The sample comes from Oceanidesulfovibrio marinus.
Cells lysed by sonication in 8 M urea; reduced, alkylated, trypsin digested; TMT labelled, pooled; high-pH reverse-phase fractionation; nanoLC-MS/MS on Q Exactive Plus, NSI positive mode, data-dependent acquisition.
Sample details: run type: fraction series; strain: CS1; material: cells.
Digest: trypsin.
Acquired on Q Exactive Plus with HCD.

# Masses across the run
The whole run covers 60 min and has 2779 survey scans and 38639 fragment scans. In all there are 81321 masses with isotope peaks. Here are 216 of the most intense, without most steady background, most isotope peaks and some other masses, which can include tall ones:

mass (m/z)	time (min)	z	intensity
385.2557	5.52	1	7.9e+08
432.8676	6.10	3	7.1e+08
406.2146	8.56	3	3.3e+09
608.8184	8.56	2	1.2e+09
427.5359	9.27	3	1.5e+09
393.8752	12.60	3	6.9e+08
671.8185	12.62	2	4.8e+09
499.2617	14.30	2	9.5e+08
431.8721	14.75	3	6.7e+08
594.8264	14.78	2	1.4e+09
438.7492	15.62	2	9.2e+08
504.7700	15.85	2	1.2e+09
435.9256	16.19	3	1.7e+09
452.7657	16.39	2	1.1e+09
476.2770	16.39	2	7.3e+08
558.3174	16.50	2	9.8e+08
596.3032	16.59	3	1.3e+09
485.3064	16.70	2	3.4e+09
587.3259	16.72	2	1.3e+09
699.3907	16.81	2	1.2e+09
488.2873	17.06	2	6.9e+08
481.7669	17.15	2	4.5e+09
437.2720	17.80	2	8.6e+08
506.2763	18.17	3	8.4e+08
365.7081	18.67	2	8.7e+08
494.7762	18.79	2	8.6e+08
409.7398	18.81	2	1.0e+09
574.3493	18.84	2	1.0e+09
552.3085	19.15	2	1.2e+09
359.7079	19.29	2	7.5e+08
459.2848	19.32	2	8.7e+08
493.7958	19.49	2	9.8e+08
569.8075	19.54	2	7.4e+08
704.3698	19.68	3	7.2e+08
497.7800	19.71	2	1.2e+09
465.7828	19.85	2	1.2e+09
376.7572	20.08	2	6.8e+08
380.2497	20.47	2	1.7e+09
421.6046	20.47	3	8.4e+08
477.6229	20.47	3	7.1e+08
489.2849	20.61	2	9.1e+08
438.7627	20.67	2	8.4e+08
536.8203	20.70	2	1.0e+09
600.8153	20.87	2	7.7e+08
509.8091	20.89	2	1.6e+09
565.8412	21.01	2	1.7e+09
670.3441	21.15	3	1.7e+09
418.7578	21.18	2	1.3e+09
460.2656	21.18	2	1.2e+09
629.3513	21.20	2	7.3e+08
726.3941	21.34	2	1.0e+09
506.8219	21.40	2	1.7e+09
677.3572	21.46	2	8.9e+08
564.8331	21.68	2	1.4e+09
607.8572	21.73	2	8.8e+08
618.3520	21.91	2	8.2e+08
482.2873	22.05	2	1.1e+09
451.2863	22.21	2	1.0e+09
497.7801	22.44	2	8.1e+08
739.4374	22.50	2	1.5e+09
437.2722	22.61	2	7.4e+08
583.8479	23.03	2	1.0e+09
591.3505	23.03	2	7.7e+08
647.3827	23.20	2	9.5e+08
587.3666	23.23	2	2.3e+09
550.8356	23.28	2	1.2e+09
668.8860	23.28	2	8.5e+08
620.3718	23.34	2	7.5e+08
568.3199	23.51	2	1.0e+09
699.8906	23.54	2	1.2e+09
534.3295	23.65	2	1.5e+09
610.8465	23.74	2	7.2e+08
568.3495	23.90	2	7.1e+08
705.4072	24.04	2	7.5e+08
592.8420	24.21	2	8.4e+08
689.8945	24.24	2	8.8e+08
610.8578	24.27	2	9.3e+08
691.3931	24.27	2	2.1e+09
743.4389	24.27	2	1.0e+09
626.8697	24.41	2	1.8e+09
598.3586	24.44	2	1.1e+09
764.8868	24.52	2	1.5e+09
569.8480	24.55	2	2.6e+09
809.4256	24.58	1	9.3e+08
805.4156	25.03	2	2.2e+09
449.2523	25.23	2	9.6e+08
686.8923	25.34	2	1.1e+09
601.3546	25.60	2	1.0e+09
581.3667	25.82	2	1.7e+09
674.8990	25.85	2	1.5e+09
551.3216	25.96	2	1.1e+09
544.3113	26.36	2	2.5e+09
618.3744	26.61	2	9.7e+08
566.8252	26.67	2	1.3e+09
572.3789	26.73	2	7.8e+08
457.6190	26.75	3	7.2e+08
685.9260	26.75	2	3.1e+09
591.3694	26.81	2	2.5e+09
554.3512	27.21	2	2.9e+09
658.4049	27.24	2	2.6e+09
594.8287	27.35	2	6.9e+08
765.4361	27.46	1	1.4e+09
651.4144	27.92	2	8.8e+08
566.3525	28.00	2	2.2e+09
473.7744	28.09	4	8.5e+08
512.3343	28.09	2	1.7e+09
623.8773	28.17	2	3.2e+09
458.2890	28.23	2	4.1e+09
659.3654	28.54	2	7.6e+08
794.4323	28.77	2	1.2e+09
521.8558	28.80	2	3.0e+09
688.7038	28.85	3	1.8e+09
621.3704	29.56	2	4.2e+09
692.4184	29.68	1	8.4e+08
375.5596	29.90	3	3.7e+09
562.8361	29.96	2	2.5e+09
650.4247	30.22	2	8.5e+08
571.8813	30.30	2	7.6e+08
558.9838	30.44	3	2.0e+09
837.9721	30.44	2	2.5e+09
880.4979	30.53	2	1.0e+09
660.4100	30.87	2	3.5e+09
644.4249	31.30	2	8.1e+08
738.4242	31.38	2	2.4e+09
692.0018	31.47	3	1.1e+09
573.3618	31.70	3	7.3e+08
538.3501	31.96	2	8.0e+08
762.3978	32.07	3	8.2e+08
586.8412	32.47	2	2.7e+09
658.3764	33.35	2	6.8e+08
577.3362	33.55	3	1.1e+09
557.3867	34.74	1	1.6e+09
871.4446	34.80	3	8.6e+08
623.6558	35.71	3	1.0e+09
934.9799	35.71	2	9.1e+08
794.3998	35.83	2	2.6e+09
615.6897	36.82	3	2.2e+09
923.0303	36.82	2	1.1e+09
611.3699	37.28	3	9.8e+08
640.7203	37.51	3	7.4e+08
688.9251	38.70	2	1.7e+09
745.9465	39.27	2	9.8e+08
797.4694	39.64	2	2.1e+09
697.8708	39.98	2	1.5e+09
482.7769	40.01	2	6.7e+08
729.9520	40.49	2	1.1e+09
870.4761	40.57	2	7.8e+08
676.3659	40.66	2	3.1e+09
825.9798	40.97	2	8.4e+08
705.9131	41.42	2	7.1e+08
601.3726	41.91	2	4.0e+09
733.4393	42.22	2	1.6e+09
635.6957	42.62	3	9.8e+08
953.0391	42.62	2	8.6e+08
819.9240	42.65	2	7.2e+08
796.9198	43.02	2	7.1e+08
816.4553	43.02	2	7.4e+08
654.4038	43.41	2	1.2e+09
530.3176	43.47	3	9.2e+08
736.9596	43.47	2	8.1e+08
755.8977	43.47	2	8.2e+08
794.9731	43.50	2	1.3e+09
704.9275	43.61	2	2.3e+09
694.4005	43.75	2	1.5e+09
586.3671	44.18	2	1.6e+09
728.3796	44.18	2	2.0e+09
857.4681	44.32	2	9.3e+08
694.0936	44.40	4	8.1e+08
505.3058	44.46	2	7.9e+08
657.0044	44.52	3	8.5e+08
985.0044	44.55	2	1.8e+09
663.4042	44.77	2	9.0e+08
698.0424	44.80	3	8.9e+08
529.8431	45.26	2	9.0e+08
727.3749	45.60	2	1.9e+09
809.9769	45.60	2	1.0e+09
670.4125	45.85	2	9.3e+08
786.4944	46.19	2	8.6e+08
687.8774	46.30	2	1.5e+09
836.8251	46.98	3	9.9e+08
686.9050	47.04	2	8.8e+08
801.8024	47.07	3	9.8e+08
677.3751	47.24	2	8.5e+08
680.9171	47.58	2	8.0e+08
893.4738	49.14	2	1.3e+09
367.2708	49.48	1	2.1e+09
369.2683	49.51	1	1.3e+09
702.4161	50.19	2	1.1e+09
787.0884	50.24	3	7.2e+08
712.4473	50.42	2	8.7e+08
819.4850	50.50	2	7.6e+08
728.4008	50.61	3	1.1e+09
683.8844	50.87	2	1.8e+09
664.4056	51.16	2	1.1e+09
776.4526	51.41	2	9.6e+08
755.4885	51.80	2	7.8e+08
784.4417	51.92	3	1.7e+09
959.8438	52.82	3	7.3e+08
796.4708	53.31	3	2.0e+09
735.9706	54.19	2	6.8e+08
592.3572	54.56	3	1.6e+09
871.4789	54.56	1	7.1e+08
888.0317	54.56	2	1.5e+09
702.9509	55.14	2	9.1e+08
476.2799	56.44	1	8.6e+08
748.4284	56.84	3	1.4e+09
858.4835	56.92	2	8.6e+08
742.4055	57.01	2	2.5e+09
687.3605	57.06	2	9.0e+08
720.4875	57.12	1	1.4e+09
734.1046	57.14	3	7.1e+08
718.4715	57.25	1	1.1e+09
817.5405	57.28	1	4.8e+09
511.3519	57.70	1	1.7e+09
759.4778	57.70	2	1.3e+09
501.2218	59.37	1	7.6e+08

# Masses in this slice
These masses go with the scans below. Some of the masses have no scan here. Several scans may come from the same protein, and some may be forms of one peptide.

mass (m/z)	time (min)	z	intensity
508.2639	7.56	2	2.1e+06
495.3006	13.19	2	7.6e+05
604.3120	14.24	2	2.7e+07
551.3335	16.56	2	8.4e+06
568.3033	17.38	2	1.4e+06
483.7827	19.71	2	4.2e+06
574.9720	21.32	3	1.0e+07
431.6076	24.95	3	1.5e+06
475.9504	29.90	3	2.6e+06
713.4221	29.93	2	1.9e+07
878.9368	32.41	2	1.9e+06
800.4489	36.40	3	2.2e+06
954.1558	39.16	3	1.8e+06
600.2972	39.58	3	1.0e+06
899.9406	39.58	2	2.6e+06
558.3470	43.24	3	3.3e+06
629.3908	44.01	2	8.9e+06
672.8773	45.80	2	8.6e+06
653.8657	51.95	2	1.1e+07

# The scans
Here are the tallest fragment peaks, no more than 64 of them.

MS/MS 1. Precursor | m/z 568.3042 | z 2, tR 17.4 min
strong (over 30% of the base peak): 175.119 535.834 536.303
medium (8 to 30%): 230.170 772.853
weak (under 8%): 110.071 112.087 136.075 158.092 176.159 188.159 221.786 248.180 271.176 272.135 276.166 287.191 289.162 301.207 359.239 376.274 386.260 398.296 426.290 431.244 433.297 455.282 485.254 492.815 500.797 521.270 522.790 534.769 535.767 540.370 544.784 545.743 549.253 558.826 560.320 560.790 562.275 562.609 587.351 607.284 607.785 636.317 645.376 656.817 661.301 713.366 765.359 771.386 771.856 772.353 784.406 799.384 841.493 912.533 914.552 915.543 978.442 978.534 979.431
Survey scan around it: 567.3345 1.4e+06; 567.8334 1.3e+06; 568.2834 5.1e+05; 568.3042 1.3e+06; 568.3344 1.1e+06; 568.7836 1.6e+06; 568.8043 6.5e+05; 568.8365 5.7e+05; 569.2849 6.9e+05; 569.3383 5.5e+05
Suggested sequence: [TMT6plex]-GM[Oxidation]DVEALR - high, 90%
Protein: histidine kinase (E8L03_09110, A0ABX6NH97)
Assignments: 175.12 y1 +R; 359.24 y3 +AL; 587.35 y5 +VE; 287.19 b1 +[TMT6plex]-G; 549.25 b3 +M[Oxidation]D; 158.09 y1-NH3; 271.18 y2-NH3; 485.25 b3-CH4SO; 713.37 b5-CH4SO; 784.41 b6-CH4SO; 536.30 precursor-CH4SO(2+); 112.09 immonium R-NH3; 230.17 intact tag

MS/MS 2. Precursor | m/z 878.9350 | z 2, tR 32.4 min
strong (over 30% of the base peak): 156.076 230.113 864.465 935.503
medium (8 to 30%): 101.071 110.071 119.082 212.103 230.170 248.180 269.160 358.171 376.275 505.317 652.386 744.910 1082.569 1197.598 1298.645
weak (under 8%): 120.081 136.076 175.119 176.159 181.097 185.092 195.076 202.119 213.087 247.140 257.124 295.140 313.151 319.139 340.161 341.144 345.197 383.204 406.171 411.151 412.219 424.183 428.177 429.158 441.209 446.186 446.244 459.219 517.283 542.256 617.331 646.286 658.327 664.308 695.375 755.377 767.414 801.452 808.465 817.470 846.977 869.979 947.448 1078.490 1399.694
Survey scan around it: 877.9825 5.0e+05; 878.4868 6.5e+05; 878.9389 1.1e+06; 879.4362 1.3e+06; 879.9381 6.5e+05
Suggested sequence: TQQTTDFAPDFEK[TMT6plex] - very high, 99%
Protein: Phosphoribosyl-AMP cyclohydrolase (hisI, A0A6P1ZJB6)
Assignments: 376.28 y1 +K[TMT6plex]; 505.32 y2 +E; 652.39 y3 +F; 767.41 y4 +D; 864.47 y5 +P; 935.50 y6 +A; 1082.57 y7 +F; 1197.60 y8 +D; 1298.65 y9 +T; 1399.69 y10 +T; 230.11 b2 +TQ; 358.17 b3 +Q; 459.22 b4 +T; 755.38 y11-H2O(2+); 212.10 b2-H2O; 213.09 b2-NH3; 340.16 b3-H2O; 341.14 b3-NH3; 441.21 b4-H2O; 542.26 b5-H2O; 202.12 a2; 257.12 QQ internal; 446.19 QTTD internal; 101.07 immonium Q; 120.08 immonium F; 230.17 intact tag

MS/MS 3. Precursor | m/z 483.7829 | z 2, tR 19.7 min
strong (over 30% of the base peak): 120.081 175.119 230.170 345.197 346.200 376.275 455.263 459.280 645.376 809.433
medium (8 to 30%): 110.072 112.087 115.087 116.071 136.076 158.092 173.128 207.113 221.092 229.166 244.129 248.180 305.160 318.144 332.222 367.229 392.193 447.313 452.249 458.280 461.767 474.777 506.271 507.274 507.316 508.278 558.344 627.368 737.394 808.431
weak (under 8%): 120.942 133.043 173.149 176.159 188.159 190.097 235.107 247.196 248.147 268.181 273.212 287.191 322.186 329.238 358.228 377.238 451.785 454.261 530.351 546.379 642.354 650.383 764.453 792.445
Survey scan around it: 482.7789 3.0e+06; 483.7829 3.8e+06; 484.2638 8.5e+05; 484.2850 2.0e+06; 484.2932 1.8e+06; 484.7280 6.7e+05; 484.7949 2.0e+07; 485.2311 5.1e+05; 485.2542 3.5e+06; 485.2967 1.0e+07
Suggested sequence: [TMT6plex]-GATVSFR - very high, 99%
Protein: histidine kinase (DQK91_02600, A0A6P1ZMT9)
Assignments: 175.12 y1 +R; 322.19 y2 +F; 287.19 b1 +[TMT6plex]-G; 358.23 b2 +A; 459.28 b3 +T; 558.34 b4 +V; 645.38 b5 +S; 792.45 b6 +F; 158.09 y1-NH3; 305.16 y2-NH3; 392.19 y3-NH3; 627.37 b5-H2O; 530.35 a4; 764.45 a6; 474.78 precursor-H2O(2+); 112.09 immonium R-NH3; 120.08 immonium F; 230.17 intact tag

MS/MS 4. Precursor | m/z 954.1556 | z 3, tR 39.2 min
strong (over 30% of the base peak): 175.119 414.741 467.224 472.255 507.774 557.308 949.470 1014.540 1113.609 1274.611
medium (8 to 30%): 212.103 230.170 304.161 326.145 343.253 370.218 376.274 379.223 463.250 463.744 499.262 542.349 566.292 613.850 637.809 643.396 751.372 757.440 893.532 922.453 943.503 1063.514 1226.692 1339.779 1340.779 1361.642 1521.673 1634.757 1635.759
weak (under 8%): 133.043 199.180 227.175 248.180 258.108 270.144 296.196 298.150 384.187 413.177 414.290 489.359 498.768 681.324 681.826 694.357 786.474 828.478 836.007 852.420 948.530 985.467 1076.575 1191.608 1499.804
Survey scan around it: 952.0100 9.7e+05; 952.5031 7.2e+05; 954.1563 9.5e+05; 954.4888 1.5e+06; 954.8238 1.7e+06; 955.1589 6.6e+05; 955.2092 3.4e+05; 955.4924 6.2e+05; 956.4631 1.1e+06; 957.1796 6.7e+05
Suggested sequence: [TMT6plex]-IAQTNADAVILC[Carbamidomethyl]SPNNPTGQVYER - very high, 99%
Protein: Aminotransferase class I/II-fold pyridoxal phosphate-dependent enzyme (E8L03_19280, A0ABX6NJU4)
Assignments: 175.12 y1 +R; 304.16 y2 +E; 467.22 y3 +Y; 566.29 y4 +V; 694.36 y5 +Q; 751.37 y6 +G; 852.42 y7 +T; 949.47 y8 +P; 1063.51 y9 +N; 1274.61 y11 +PN; 637.81 y11(2+); 1361.64 y12 +S; 681.32 y12(2+); 1521.67 y13 +C[Carbamidomethyl]; 1634.76 y14 +L; 343.25 b1 +[TMT6plex]-I; 414.29 b2 +A; 542.35 b3 +Q; 643.40 b4 +T; 757.44 b5 +N; 828.48 b6 +A; 943.50 b7 +D; 1014.54 b8 +A; 1113.61 b9 +V; 1226.69 b10 +I; 1339.78 b11 +L; 1499.80 b12 +C[Carbamidomethyl]; 199.18 IL-CO internal; 212.10 PN internal; 227.18 IL internal; 258.11 ADA internal; 326.15 PNN internal; 384.19 PTGQ internal; 413.18 SPNN internal; 133.04 immonium C(cam); 230.17 intact tag; 681.83 y12(2+) isotope; 1340.78 b11 isotope; 1635.76 y14 isotope

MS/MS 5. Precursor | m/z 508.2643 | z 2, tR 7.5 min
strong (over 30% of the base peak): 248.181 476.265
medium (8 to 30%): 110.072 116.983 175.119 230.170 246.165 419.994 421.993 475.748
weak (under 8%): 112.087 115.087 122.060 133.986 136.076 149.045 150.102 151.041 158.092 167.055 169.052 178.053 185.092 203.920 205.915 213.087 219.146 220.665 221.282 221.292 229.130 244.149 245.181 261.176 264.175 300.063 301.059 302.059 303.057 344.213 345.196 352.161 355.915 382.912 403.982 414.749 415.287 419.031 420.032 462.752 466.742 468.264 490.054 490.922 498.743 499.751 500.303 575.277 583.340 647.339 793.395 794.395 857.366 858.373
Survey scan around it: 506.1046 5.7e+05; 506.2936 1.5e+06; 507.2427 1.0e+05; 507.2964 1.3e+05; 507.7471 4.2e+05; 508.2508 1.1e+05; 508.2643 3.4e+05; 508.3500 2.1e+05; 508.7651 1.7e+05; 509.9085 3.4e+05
Suggested sequence: unassigned

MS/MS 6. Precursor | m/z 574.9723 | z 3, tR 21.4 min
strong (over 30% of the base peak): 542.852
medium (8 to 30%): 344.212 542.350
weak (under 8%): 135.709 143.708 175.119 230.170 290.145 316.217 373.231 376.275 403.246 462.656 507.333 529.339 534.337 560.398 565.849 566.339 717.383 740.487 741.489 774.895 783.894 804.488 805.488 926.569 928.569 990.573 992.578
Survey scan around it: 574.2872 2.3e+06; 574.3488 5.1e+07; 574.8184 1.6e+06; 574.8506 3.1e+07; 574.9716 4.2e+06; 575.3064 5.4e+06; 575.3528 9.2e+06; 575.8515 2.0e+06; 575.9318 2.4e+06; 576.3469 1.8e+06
Suggested sequence: [TMT6plex]-YVPRPTYTPEDR - moderate, 65%
Protein: Adenylyl-sulfate kinase (DQK91_09400, A0A6P1ZGY6), if the peptide is right
Assignments: 175.12 y1 +R; 290.15 y2 +D; 373.23 b4(2+); 717.38 b10(2+); 774.90 b11(2+) +D; 230.17 intact tag

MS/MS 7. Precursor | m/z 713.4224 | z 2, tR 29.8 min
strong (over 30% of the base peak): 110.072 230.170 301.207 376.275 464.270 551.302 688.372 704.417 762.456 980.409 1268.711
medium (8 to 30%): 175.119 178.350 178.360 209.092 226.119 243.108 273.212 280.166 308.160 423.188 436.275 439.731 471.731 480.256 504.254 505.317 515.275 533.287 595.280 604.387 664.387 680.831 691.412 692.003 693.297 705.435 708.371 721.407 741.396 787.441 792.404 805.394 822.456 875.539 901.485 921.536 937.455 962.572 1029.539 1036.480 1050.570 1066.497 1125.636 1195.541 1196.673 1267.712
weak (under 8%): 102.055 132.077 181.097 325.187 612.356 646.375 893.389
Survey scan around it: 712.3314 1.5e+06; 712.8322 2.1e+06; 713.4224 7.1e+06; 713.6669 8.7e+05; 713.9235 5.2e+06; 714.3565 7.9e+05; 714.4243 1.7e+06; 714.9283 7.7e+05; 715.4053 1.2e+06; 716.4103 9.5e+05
Suggested sequence: [TMT6plex]-AYSIGTVEK[TMT6plex] - very high, 99%
Protein: Phosphoribosylformylglycinamidine cyclo-ligase (purM, A0A6P1ZDC3)
Assignments: 376.28 y1 +K[TMT6plex]; 505.32 y2 +E; 604.39 y3 +V; 705.44 y4 +T; 762.46 y5 +G; 875.54 y6 +I; 962.57 y7 +S; 1125.64 y8 +Y; 301.21 b1 +[TMT6plex]-A; 464.27 b2 +Y; 551.30 b3 +S; 664.39 b4 +I; 721.41 b5 +G; 822.46 b6 +T; 1050.57 b8 +VE; 533.29 b3-H2O; 646.38 b4-H2O; 273.21 a1; 436.28 a2; 704.42 precursor-H2O(2+); 102.06 immonium E; 230.17 intact tag

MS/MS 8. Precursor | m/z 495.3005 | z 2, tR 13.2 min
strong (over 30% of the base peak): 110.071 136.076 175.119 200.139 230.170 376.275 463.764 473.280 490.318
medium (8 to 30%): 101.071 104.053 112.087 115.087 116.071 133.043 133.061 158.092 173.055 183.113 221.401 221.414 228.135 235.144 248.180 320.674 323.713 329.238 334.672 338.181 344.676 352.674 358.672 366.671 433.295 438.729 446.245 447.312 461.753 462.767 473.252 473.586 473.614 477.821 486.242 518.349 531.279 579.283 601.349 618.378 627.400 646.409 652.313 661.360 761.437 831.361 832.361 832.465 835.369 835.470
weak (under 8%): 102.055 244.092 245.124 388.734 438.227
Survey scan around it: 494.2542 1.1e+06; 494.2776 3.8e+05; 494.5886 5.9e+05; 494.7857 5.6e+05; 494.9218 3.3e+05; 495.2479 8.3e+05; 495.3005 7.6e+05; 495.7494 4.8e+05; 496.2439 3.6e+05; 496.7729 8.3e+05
Suggested sequence: [TMT6plex]-VQAVTSR - low, 40%
Protein: HAMP domain-containing protein (E8L03_08510, A0ABX6NED8), if the peptide is right
Assignments: 175.12 y1 +R; 661.36 y6; 329.24 b1 +[TMT6plex]-V; 627.40 b4 +QAV; 158.09 y1-NH3; 245.12 y2-NH3; 101.07 immonium Q; 112.09 immonium R-NH3; 230.17 intact tag

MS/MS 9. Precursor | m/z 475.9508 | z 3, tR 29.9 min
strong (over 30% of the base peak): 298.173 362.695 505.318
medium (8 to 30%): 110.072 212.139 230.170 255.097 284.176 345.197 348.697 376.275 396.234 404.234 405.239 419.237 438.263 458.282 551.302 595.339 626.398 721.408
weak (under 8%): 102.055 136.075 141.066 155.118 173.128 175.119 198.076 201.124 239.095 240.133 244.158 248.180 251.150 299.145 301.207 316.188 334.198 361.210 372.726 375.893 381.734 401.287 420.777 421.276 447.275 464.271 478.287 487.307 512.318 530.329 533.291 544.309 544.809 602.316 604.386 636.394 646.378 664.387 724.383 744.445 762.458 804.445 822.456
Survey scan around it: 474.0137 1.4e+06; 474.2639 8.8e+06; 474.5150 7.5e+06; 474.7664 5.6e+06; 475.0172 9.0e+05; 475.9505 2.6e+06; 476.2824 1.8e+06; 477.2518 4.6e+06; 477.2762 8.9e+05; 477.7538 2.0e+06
Same neutral mass as scan 7, at another charge and at about the same time. Shared peaks include scan 7's b3, b4, b5, b6, y1, y2, y3 and y5.
Suggested sequence: [TMT6plex]-AYSIGTVEK[TMT6plex] - very high, 99%
Protein: Phosphoribosylformylglycinamidine cyclo-ligase (purM, A0A6P1ZDC3)
Assignments: 376.28 y1 +K[TMT6plex]; 505.32 y2 +E; 604.39 y3 +V; 762.46 y5 +GT; 381.73 y5(2+); 301.21 b1 +[TMT6plex]-A; 464.27 b2 +Y; 551.30 b3 +S; 664.39 b4 +I; 721.41 b5 +G; 822.46 b6 +T; 487.31 y2-H2O; 244.16 y2-H2O(2+); 744.45 y5-H2O; 372.73 y5-H2O(2+); 533.29 b3-H2O; 646.38 b4-H2O; 804.45 b6-H2O; 636.39 a4; 102.06 immonium E; 136.08 immonium Y; 230.17 intact tag

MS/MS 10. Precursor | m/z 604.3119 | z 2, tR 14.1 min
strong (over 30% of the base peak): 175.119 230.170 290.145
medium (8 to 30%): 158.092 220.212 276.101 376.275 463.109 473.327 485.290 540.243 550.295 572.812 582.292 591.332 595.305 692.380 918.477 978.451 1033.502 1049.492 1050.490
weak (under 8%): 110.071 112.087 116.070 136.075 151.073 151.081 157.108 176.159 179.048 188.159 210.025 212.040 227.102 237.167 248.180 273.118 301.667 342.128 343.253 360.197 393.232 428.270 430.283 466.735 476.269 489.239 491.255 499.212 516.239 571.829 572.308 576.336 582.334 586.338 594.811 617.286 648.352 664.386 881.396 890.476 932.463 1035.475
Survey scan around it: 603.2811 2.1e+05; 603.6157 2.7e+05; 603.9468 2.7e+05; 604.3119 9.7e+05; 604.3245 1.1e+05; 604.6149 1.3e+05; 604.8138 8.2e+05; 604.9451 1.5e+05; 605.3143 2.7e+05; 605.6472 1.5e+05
Suggested sequence: [TMT6plex]-PTYTPEDR - very high, 99%
Protein: Adenylyl-sulfate kinase (DQK91_09400, A0A6P1ZGY6)
Assignments: 175.12 y1 +R; 290.15 y2 +D; 516.24 y4 +PE; 617.29 y5 +T; 881.40 y7 +TY; 428.27 b2 +[TMT6plex]-PT; 591.33 b3 +Y; 692.38 b4 +T; 918.48 b6 +PE; 1033.50 b7 +D; 157.11 y1-H2O; 158.09 y1-NH3; 273.12 y2-NH3; 499.21 y4-NH3; 664.39 a4; 890.48 a6; 595.31 precursor-H2O(2+); 227.10 PE internal; 342.13 PED internal; 112.09 immonium R-NH3; 136.08 immonium Y; 230.17 intact tag

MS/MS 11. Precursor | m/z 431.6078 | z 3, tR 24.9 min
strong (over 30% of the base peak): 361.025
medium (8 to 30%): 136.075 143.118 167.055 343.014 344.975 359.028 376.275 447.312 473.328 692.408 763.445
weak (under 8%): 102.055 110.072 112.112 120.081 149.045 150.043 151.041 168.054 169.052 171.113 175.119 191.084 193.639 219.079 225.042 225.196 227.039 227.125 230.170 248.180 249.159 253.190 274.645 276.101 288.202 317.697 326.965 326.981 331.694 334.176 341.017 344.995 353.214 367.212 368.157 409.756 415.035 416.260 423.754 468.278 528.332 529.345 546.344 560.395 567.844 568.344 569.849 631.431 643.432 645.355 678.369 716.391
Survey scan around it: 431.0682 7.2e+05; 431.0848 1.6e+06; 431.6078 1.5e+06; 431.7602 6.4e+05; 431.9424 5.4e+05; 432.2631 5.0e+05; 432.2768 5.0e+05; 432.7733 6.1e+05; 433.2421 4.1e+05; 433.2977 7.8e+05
Suggested sequence: [TMT6plex]-RFEALAK[TMT6plex] - high, 90%
Protein: DUF1848 domain-containing protein (E8L03_08140, A0ABX6NE67)
Assignments: 376.28 y1 +K[TMT6plex]; 447.31 y2 +A; 560.40 y3 +L; 631.43 y4 +A; 193.64 b1(2+) +[TMT6plex]-R; 331.69 b3(2+) +FE; 367.21 b4(2+) +A; 423.75 b5(2+) +L; 645.36 b3-NH3; 716.39 b4-NH3; 102.06 immonium E; 120.08 immonium F; 230.17 intact tag

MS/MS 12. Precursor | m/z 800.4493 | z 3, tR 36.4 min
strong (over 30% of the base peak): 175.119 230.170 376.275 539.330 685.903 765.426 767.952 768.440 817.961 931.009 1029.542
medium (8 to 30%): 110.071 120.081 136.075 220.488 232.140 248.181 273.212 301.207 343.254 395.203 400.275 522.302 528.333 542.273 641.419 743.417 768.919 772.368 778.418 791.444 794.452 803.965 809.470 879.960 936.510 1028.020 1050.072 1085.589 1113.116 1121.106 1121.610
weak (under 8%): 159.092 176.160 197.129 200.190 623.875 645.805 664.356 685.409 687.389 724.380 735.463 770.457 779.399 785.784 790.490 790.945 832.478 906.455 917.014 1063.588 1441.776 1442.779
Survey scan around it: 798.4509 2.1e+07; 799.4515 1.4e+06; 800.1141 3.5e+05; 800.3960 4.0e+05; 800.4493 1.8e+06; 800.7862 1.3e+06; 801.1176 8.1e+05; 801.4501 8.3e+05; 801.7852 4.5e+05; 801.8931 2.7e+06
Suggested sequence: [TMT6plex]-AVQIGSEDFTK[TMT6plex]PEPPAVR - very high, 99%
Protein: HAMP domain-containing protein (E8L03_08510, A0ABX6NED8)
Assignments: 175.12 y1 +R; 539.33 y5; 765.43 y7 +PE; 685.90 y10(2+) +FTK[TMT6plex]; 743.42 y11(2+) +D; 879.96 y14(2+) +GSE; 936.51 y15(2+) +I; 1050.07 y17(2+) +VQ; 301.21 b1 +[TMT6plex]-A; 400.28 b2 +V; 528.33 b3 +Q; 641.42 b4 +I; 1029.54 b8; 817.96 b11(2+) +FTK[TMT6plex]; 931.01 b13(2+) +PE; 1063.59 b16(2+) +PPA; 1113.12 b17(2+) +V; 522.30 y5-NH3; 768.44 b6-NH3; 273.21 a1; 794.45 precursor-H2O(3+); 685.41 TK[TMT6plex]PE internal; 120.08 immonium F; 230.17 intact tag

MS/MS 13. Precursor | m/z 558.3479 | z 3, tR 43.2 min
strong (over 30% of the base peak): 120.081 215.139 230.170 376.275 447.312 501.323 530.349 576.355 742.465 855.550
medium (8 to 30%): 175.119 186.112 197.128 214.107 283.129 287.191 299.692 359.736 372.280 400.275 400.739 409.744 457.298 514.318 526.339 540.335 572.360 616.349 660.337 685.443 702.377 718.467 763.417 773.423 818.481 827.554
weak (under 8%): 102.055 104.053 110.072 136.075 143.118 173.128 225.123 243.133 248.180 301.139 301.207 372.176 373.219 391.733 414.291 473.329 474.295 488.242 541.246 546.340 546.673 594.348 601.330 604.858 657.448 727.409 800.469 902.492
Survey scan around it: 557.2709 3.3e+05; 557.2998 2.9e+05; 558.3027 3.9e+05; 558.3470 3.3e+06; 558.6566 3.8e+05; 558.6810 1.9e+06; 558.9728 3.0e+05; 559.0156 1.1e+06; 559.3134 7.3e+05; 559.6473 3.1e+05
Suggested sequence: [TMT6plex]-LGTQLLALEEK[TMT6plex] - low, 45%
Protein: histidine kinase (E8L03_09110, A0ABX6NH97), if the peptide is right
Assignments: 376.28 y1 +K[TMT6plex]; 818.48 y5; 409.74 y5(2+); 400.28 b2 +[TMT6plex]-LG; 501.32 b3 +T; 742.47 b5 +QL; 855.55 b6 +L; 616.35 y3-H2O; 800.47 y5-H2O; 400.74 y5-H2O(2+); 514.32 y7-NH3(2+); 372.28 a2; 473.33 a3; 827.55 a6; 372.18 LEE internal; 102.06 immonium E; 230.17 intact tag

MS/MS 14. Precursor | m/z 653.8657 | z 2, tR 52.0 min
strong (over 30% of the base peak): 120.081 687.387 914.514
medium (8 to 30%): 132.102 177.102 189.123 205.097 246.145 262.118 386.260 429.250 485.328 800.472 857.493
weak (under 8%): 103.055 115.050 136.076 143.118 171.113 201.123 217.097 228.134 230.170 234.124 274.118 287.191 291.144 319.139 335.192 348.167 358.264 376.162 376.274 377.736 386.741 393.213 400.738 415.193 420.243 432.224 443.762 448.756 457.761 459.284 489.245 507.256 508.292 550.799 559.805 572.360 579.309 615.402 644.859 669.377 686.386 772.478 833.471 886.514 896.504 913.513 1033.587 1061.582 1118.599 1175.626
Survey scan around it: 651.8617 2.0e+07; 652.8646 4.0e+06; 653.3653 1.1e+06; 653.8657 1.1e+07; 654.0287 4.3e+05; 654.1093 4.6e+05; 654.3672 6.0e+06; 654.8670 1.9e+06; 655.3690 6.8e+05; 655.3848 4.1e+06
Suggested sequence: [TMT6plex]-GVVSDIGGFGGL - very high, 99%
Protein: Phosphoribosylformylglycinamidine cyclo-ligase (purM, A0A6P1ZDC3)
Assignments: 132.10 y1 +L; 189.12 y2 +G; 246.15 y3 +G; 393.21 y4 +F; 507.26 y6 +GG; 287.19 b1 +[TMT6plex]-G; 386.26 b2 +V; 485.33 b3 +V; 572.36 b4 +S; 687.39 b5 +D; 800.47 b6 +I; 857.49 b7 +G; 914.51 b8 +G; 1061.58 b9 +F; 1118.60 b10 +G; 1175.63 b11 +G; 171.11 y2-H2O; 228.13 y3-H2O; 669.38 b5-H2O; 896.50 b8-H2O; 358.26 a2; 772.48 a6; 886.51 a8; 1033.59 a9; 644.86 precursor-H2O(2+); 115.05 GG internal; 177.10 GF-CO internal; 205.10 GF internal; 262.12 GGF internal; 319.14 GGFG internal; 120.08 immonium F; 230.17 intact tag

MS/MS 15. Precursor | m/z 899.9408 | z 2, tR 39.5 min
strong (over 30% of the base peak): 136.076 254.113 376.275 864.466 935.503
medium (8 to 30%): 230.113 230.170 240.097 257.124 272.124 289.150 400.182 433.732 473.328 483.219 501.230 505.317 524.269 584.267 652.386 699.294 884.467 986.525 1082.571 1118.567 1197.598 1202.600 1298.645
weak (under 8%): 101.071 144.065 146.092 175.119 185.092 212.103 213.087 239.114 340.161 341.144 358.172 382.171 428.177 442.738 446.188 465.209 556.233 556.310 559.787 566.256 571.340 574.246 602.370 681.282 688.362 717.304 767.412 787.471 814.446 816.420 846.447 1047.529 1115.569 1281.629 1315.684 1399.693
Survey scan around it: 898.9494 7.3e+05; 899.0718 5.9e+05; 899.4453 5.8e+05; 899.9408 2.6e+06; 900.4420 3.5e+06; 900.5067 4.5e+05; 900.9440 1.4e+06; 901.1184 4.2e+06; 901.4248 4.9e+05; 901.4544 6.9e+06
Against scan 2, this peptide measures about 42.01 Da heavier. The peaks in common include that scan's y3, y4, y5, y6, y7, y8, y9 and y10. Moved by the same mass: scan 2's b2 to 272.12, b3 to 400.18, b4 to 501.23.
Suggested sequence: [Acetyl]-TQQTTDFAPDFEK[TMT6plex] - very high, 99%
Protein: Phosphoribosyl-AMP cyclohydrolase (hisI, A0A6P1ZJB6)
Assignments: 376.28 y1 +K[TMT6plex]; 505.32 y2 +E; 652.39 y3 +F; 767.41 y4 +D; 864.47 y5 +P; 935.50 y6 +A; 1082.57 y7 +F; 1197.60 y8 +D; 1298.65 y9 +T; 1399.69 y10 +T; 144.07 b1 +[Acetyl]-T; 272.12 b2 +Q; 400.18 b3 +Q; 501.23 b4 +T; 717.30 b6 +TD; 846.45 y5-H2O; 1281.63 y9-NH3; 254.11 b2-H2O; 382.17 b3-H2O; 483.22 b4-H2O; 584.27 b5-H2O; 699.29 b6-H2O; 185.09 PD-CO internal; 212.10 QT-H2O internal; 213.09 PD internal; 230.11 QT internal; 257.12 QQ internal; 340.16 QQT-H2O internal; 358.17 QQT internal; 446.19 QTTD internal; 101.07 immonium Q; 230.17 intact tag

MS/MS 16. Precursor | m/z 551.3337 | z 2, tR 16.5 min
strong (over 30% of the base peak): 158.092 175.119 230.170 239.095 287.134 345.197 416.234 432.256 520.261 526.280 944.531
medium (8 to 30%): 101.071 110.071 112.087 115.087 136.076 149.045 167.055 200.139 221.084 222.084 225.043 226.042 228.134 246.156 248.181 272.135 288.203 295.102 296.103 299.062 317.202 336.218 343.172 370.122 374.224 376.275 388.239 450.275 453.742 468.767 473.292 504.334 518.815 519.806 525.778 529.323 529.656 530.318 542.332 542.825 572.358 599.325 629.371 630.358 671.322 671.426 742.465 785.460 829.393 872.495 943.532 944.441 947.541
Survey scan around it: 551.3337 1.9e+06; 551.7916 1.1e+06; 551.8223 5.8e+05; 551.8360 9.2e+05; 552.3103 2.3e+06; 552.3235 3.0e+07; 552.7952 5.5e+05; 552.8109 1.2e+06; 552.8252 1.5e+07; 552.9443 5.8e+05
Suggested sequence: [TMT6plex]-SGVVVAAGGR - very high, 99%
Protein: histidine kinase (E8L03_09110, A0ABX6NH97)
Assignments: 175.12 y1 +R; 629.37 y7; 785.46 y9 +GV; 317.20 b1 +[TMT6plex]-S; 374.22 b2 +G; 473.29 b3 +V; 572.36 b4 +V; 671.43 b5 +V; 742.47 b6 +A; 158.09 y1-NH3; 272.14 y3-NH3; 343.17 y4-NH3; 112.09 immonium R-NH3; 230.17 intact tag

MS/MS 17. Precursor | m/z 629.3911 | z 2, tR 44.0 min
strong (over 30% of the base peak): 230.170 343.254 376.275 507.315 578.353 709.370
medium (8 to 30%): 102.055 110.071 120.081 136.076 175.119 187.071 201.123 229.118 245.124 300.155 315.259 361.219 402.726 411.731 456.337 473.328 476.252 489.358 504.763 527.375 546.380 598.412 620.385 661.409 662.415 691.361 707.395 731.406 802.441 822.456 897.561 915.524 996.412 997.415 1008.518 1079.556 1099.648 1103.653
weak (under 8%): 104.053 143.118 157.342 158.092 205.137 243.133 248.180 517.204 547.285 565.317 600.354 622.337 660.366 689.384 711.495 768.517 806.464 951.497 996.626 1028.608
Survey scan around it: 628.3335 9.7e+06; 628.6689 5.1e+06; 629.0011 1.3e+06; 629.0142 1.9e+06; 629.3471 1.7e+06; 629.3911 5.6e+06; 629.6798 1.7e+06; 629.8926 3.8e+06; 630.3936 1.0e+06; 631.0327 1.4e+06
Suggested sequence: [TMT6plex]-LIAALGEVSR - very high, 99%
Protein: Aminotransferase class I/II-fold pyridoxal phosphate-dependent enzyme (E8L03_19280, A0ABX6NJU4)
Assignments: 175.12 y1 +R; 361.22 y3 +VS; 547.29 y5 +GE; 660.37 y6 +L; 731.41 y7 +A; 802.44 y8 +A; 915.52 y9 +I; 343.25 b1 +[TMT6plex]-L; 456.34 b2 +I; 527.38 b3 +A; 598.41 b4 +A; 711.50 b5 +L; 768.52 b6 +G; 897.56 b7 +E; 996.63 b8 +V; 158.09 y1-NH3; 245.12 y2-NH3; 315.26 a1; 620.39 precursor-H2O(2+); 300.16 LGE internal; 102.06 immonium E; 230.17 intact tag

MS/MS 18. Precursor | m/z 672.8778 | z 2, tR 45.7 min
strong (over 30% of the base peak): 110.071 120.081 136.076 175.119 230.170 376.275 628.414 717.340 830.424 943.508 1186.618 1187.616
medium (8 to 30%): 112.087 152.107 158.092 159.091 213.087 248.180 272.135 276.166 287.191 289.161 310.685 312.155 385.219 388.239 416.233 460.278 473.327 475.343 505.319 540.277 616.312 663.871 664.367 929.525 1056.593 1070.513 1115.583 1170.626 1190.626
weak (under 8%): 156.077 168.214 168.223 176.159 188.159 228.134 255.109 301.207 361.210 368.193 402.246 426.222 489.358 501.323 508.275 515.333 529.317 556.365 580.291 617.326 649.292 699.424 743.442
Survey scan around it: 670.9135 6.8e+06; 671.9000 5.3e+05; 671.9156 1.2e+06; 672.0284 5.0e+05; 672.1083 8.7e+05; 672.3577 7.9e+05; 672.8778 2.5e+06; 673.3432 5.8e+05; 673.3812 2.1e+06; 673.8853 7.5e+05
Suggested sequence: [TMT6plex]-GEWDILLNR - very high, 99%
Protein: ROK family transcriptional regulator (E8L03_11645, A0ABX6NHC7)
Assignments: 175.12 y1 +R; 289.16 y2 +N; 402.25 y3 +L; 515.33 y4 +L; 628.41 y5 +I; 743.44 y6 +D; 929.53 y7 +W; 287.19 b1 +[TMT6plex]-G; 416.23 b2 +E; 717.34 b4 +WD; 830.42 b5 +I; 943.51 b6 +L; 1056.59 b7 +L; 1170.63 b8 +N; 158.09 y1-NH3; 272.14 y2-NH3; 385.22 y3-NH3; 388.24 a2; 663.87 precursor-H2O(2+); 664.37 precursor-NH3(2+); 228.13 LN internal; 112.09 immonium R-NH3; 159.09 immonium W; 230.17 intact tag

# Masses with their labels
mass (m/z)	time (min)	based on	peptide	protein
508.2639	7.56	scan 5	unassigned	-
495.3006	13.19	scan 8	[TMT6plex]-VQAVTSR (only a guess)	HAMP domain-containing protein (A0ABX6NED8), if the peptide is right
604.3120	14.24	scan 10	[TMT6plex]-PTYTPEDR	Adenylyl-sulfate kinase (A0A6P1ZGY6)
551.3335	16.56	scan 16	[TMT6plex]-SGVVVAAGGR	histidine kinase (A0ABX6NH97)
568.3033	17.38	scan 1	[TMT6plex]-GM[Oxidation]DVEALR	histidine kinase (A0ABX6NH97)
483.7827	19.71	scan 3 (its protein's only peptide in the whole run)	[TMT6plex]-GATVSFR	histidine kinase (A0A6P1ZMT9) (rests on one peptide)
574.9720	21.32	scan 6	[TMT6plex]-YVPRPTYTPEDR (uncertain)	Adenylyl-sulfate kinase (A0A6P1ZGY6), if the peptide is right
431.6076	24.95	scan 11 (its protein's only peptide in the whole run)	[TMT6plex]-RFEALAK[TMT6plex]	DUF1848 domain-containing protein (A0ABX6NE67) (rests on one peptide)
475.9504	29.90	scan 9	[TMT6plex]-AYSIGTVEK[TMT6plex]	purM
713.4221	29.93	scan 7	[TMT6plex]-AYSIGTVEK[TMT6plex]	purM
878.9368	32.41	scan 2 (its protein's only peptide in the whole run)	TQQTTDFAPDFEK[TMT6plex]	hisI (rests on one peptide)
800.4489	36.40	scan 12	[TMT6plex]-AVQIGSEDFTK[TMT6plex]PEPPAVR	HAMP domain-containing protein (A0ABX6NED8)
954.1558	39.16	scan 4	[TMT6plex]-IAQTNADAVILC[Carbamidomethyl]SPNNPTGQVYER	Aminotransferase class I/II-fold pyridoxal phosphate-dependent enzyme (A0ABX6NJU4)
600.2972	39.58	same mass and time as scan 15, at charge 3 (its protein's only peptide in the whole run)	[Acetyl]-TQQTTDFAPDFEK[TMT6plex]	hisI (rests on one peptide)
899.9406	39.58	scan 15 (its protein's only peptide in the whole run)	[Acetyl]-TQQTTDFAPDFEK[TMT6plex]	hisI (rests on one peptide)
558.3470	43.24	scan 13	[TMT6plex]-LGTQLLALEEK[TMT6plex] (only a guess)	histidine kinase (A0ABX6NH97), if the peptide is right
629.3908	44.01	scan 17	[TMT6plex]-LIAALGEVSR	Aminotransferase class I/II-fold pyridoxal phosphate-dependent enzyme (A0ABX6NJU4)
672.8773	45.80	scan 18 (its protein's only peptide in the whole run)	[TMT6plex]-GEWDILLNR	ROK family transcriptional regulator (A0ABX6NHC7) (rests on one peptide)
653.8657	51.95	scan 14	[TMT6plex]-GVVSDIGGFGGL	purM

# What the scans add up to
- Scans 1 and 16: 2 peptides of histidine kinase (E8L03_09110, A0ABX6NH97). These scans cover residues 469-476 and 561-570 of its 831 residues. Scan 13 may belong here too.
- Scans 4 and 17: 2 peptides of Aminotransferase class I/II-fold pyridoxal phosphate-dependent enzyme (E8L03_19280, A0ABX6NJU4). These scans cover residues 185-208 and 400-409 of its 412 residues.
- Scans 7, 9 and 14: 2 peptides of Phosphoribosylformylglycinamidine cyclo-ligase (purM, A0A6P1ZDC3). These scans cover residues 36-47 and 328-336 of its 352 residues.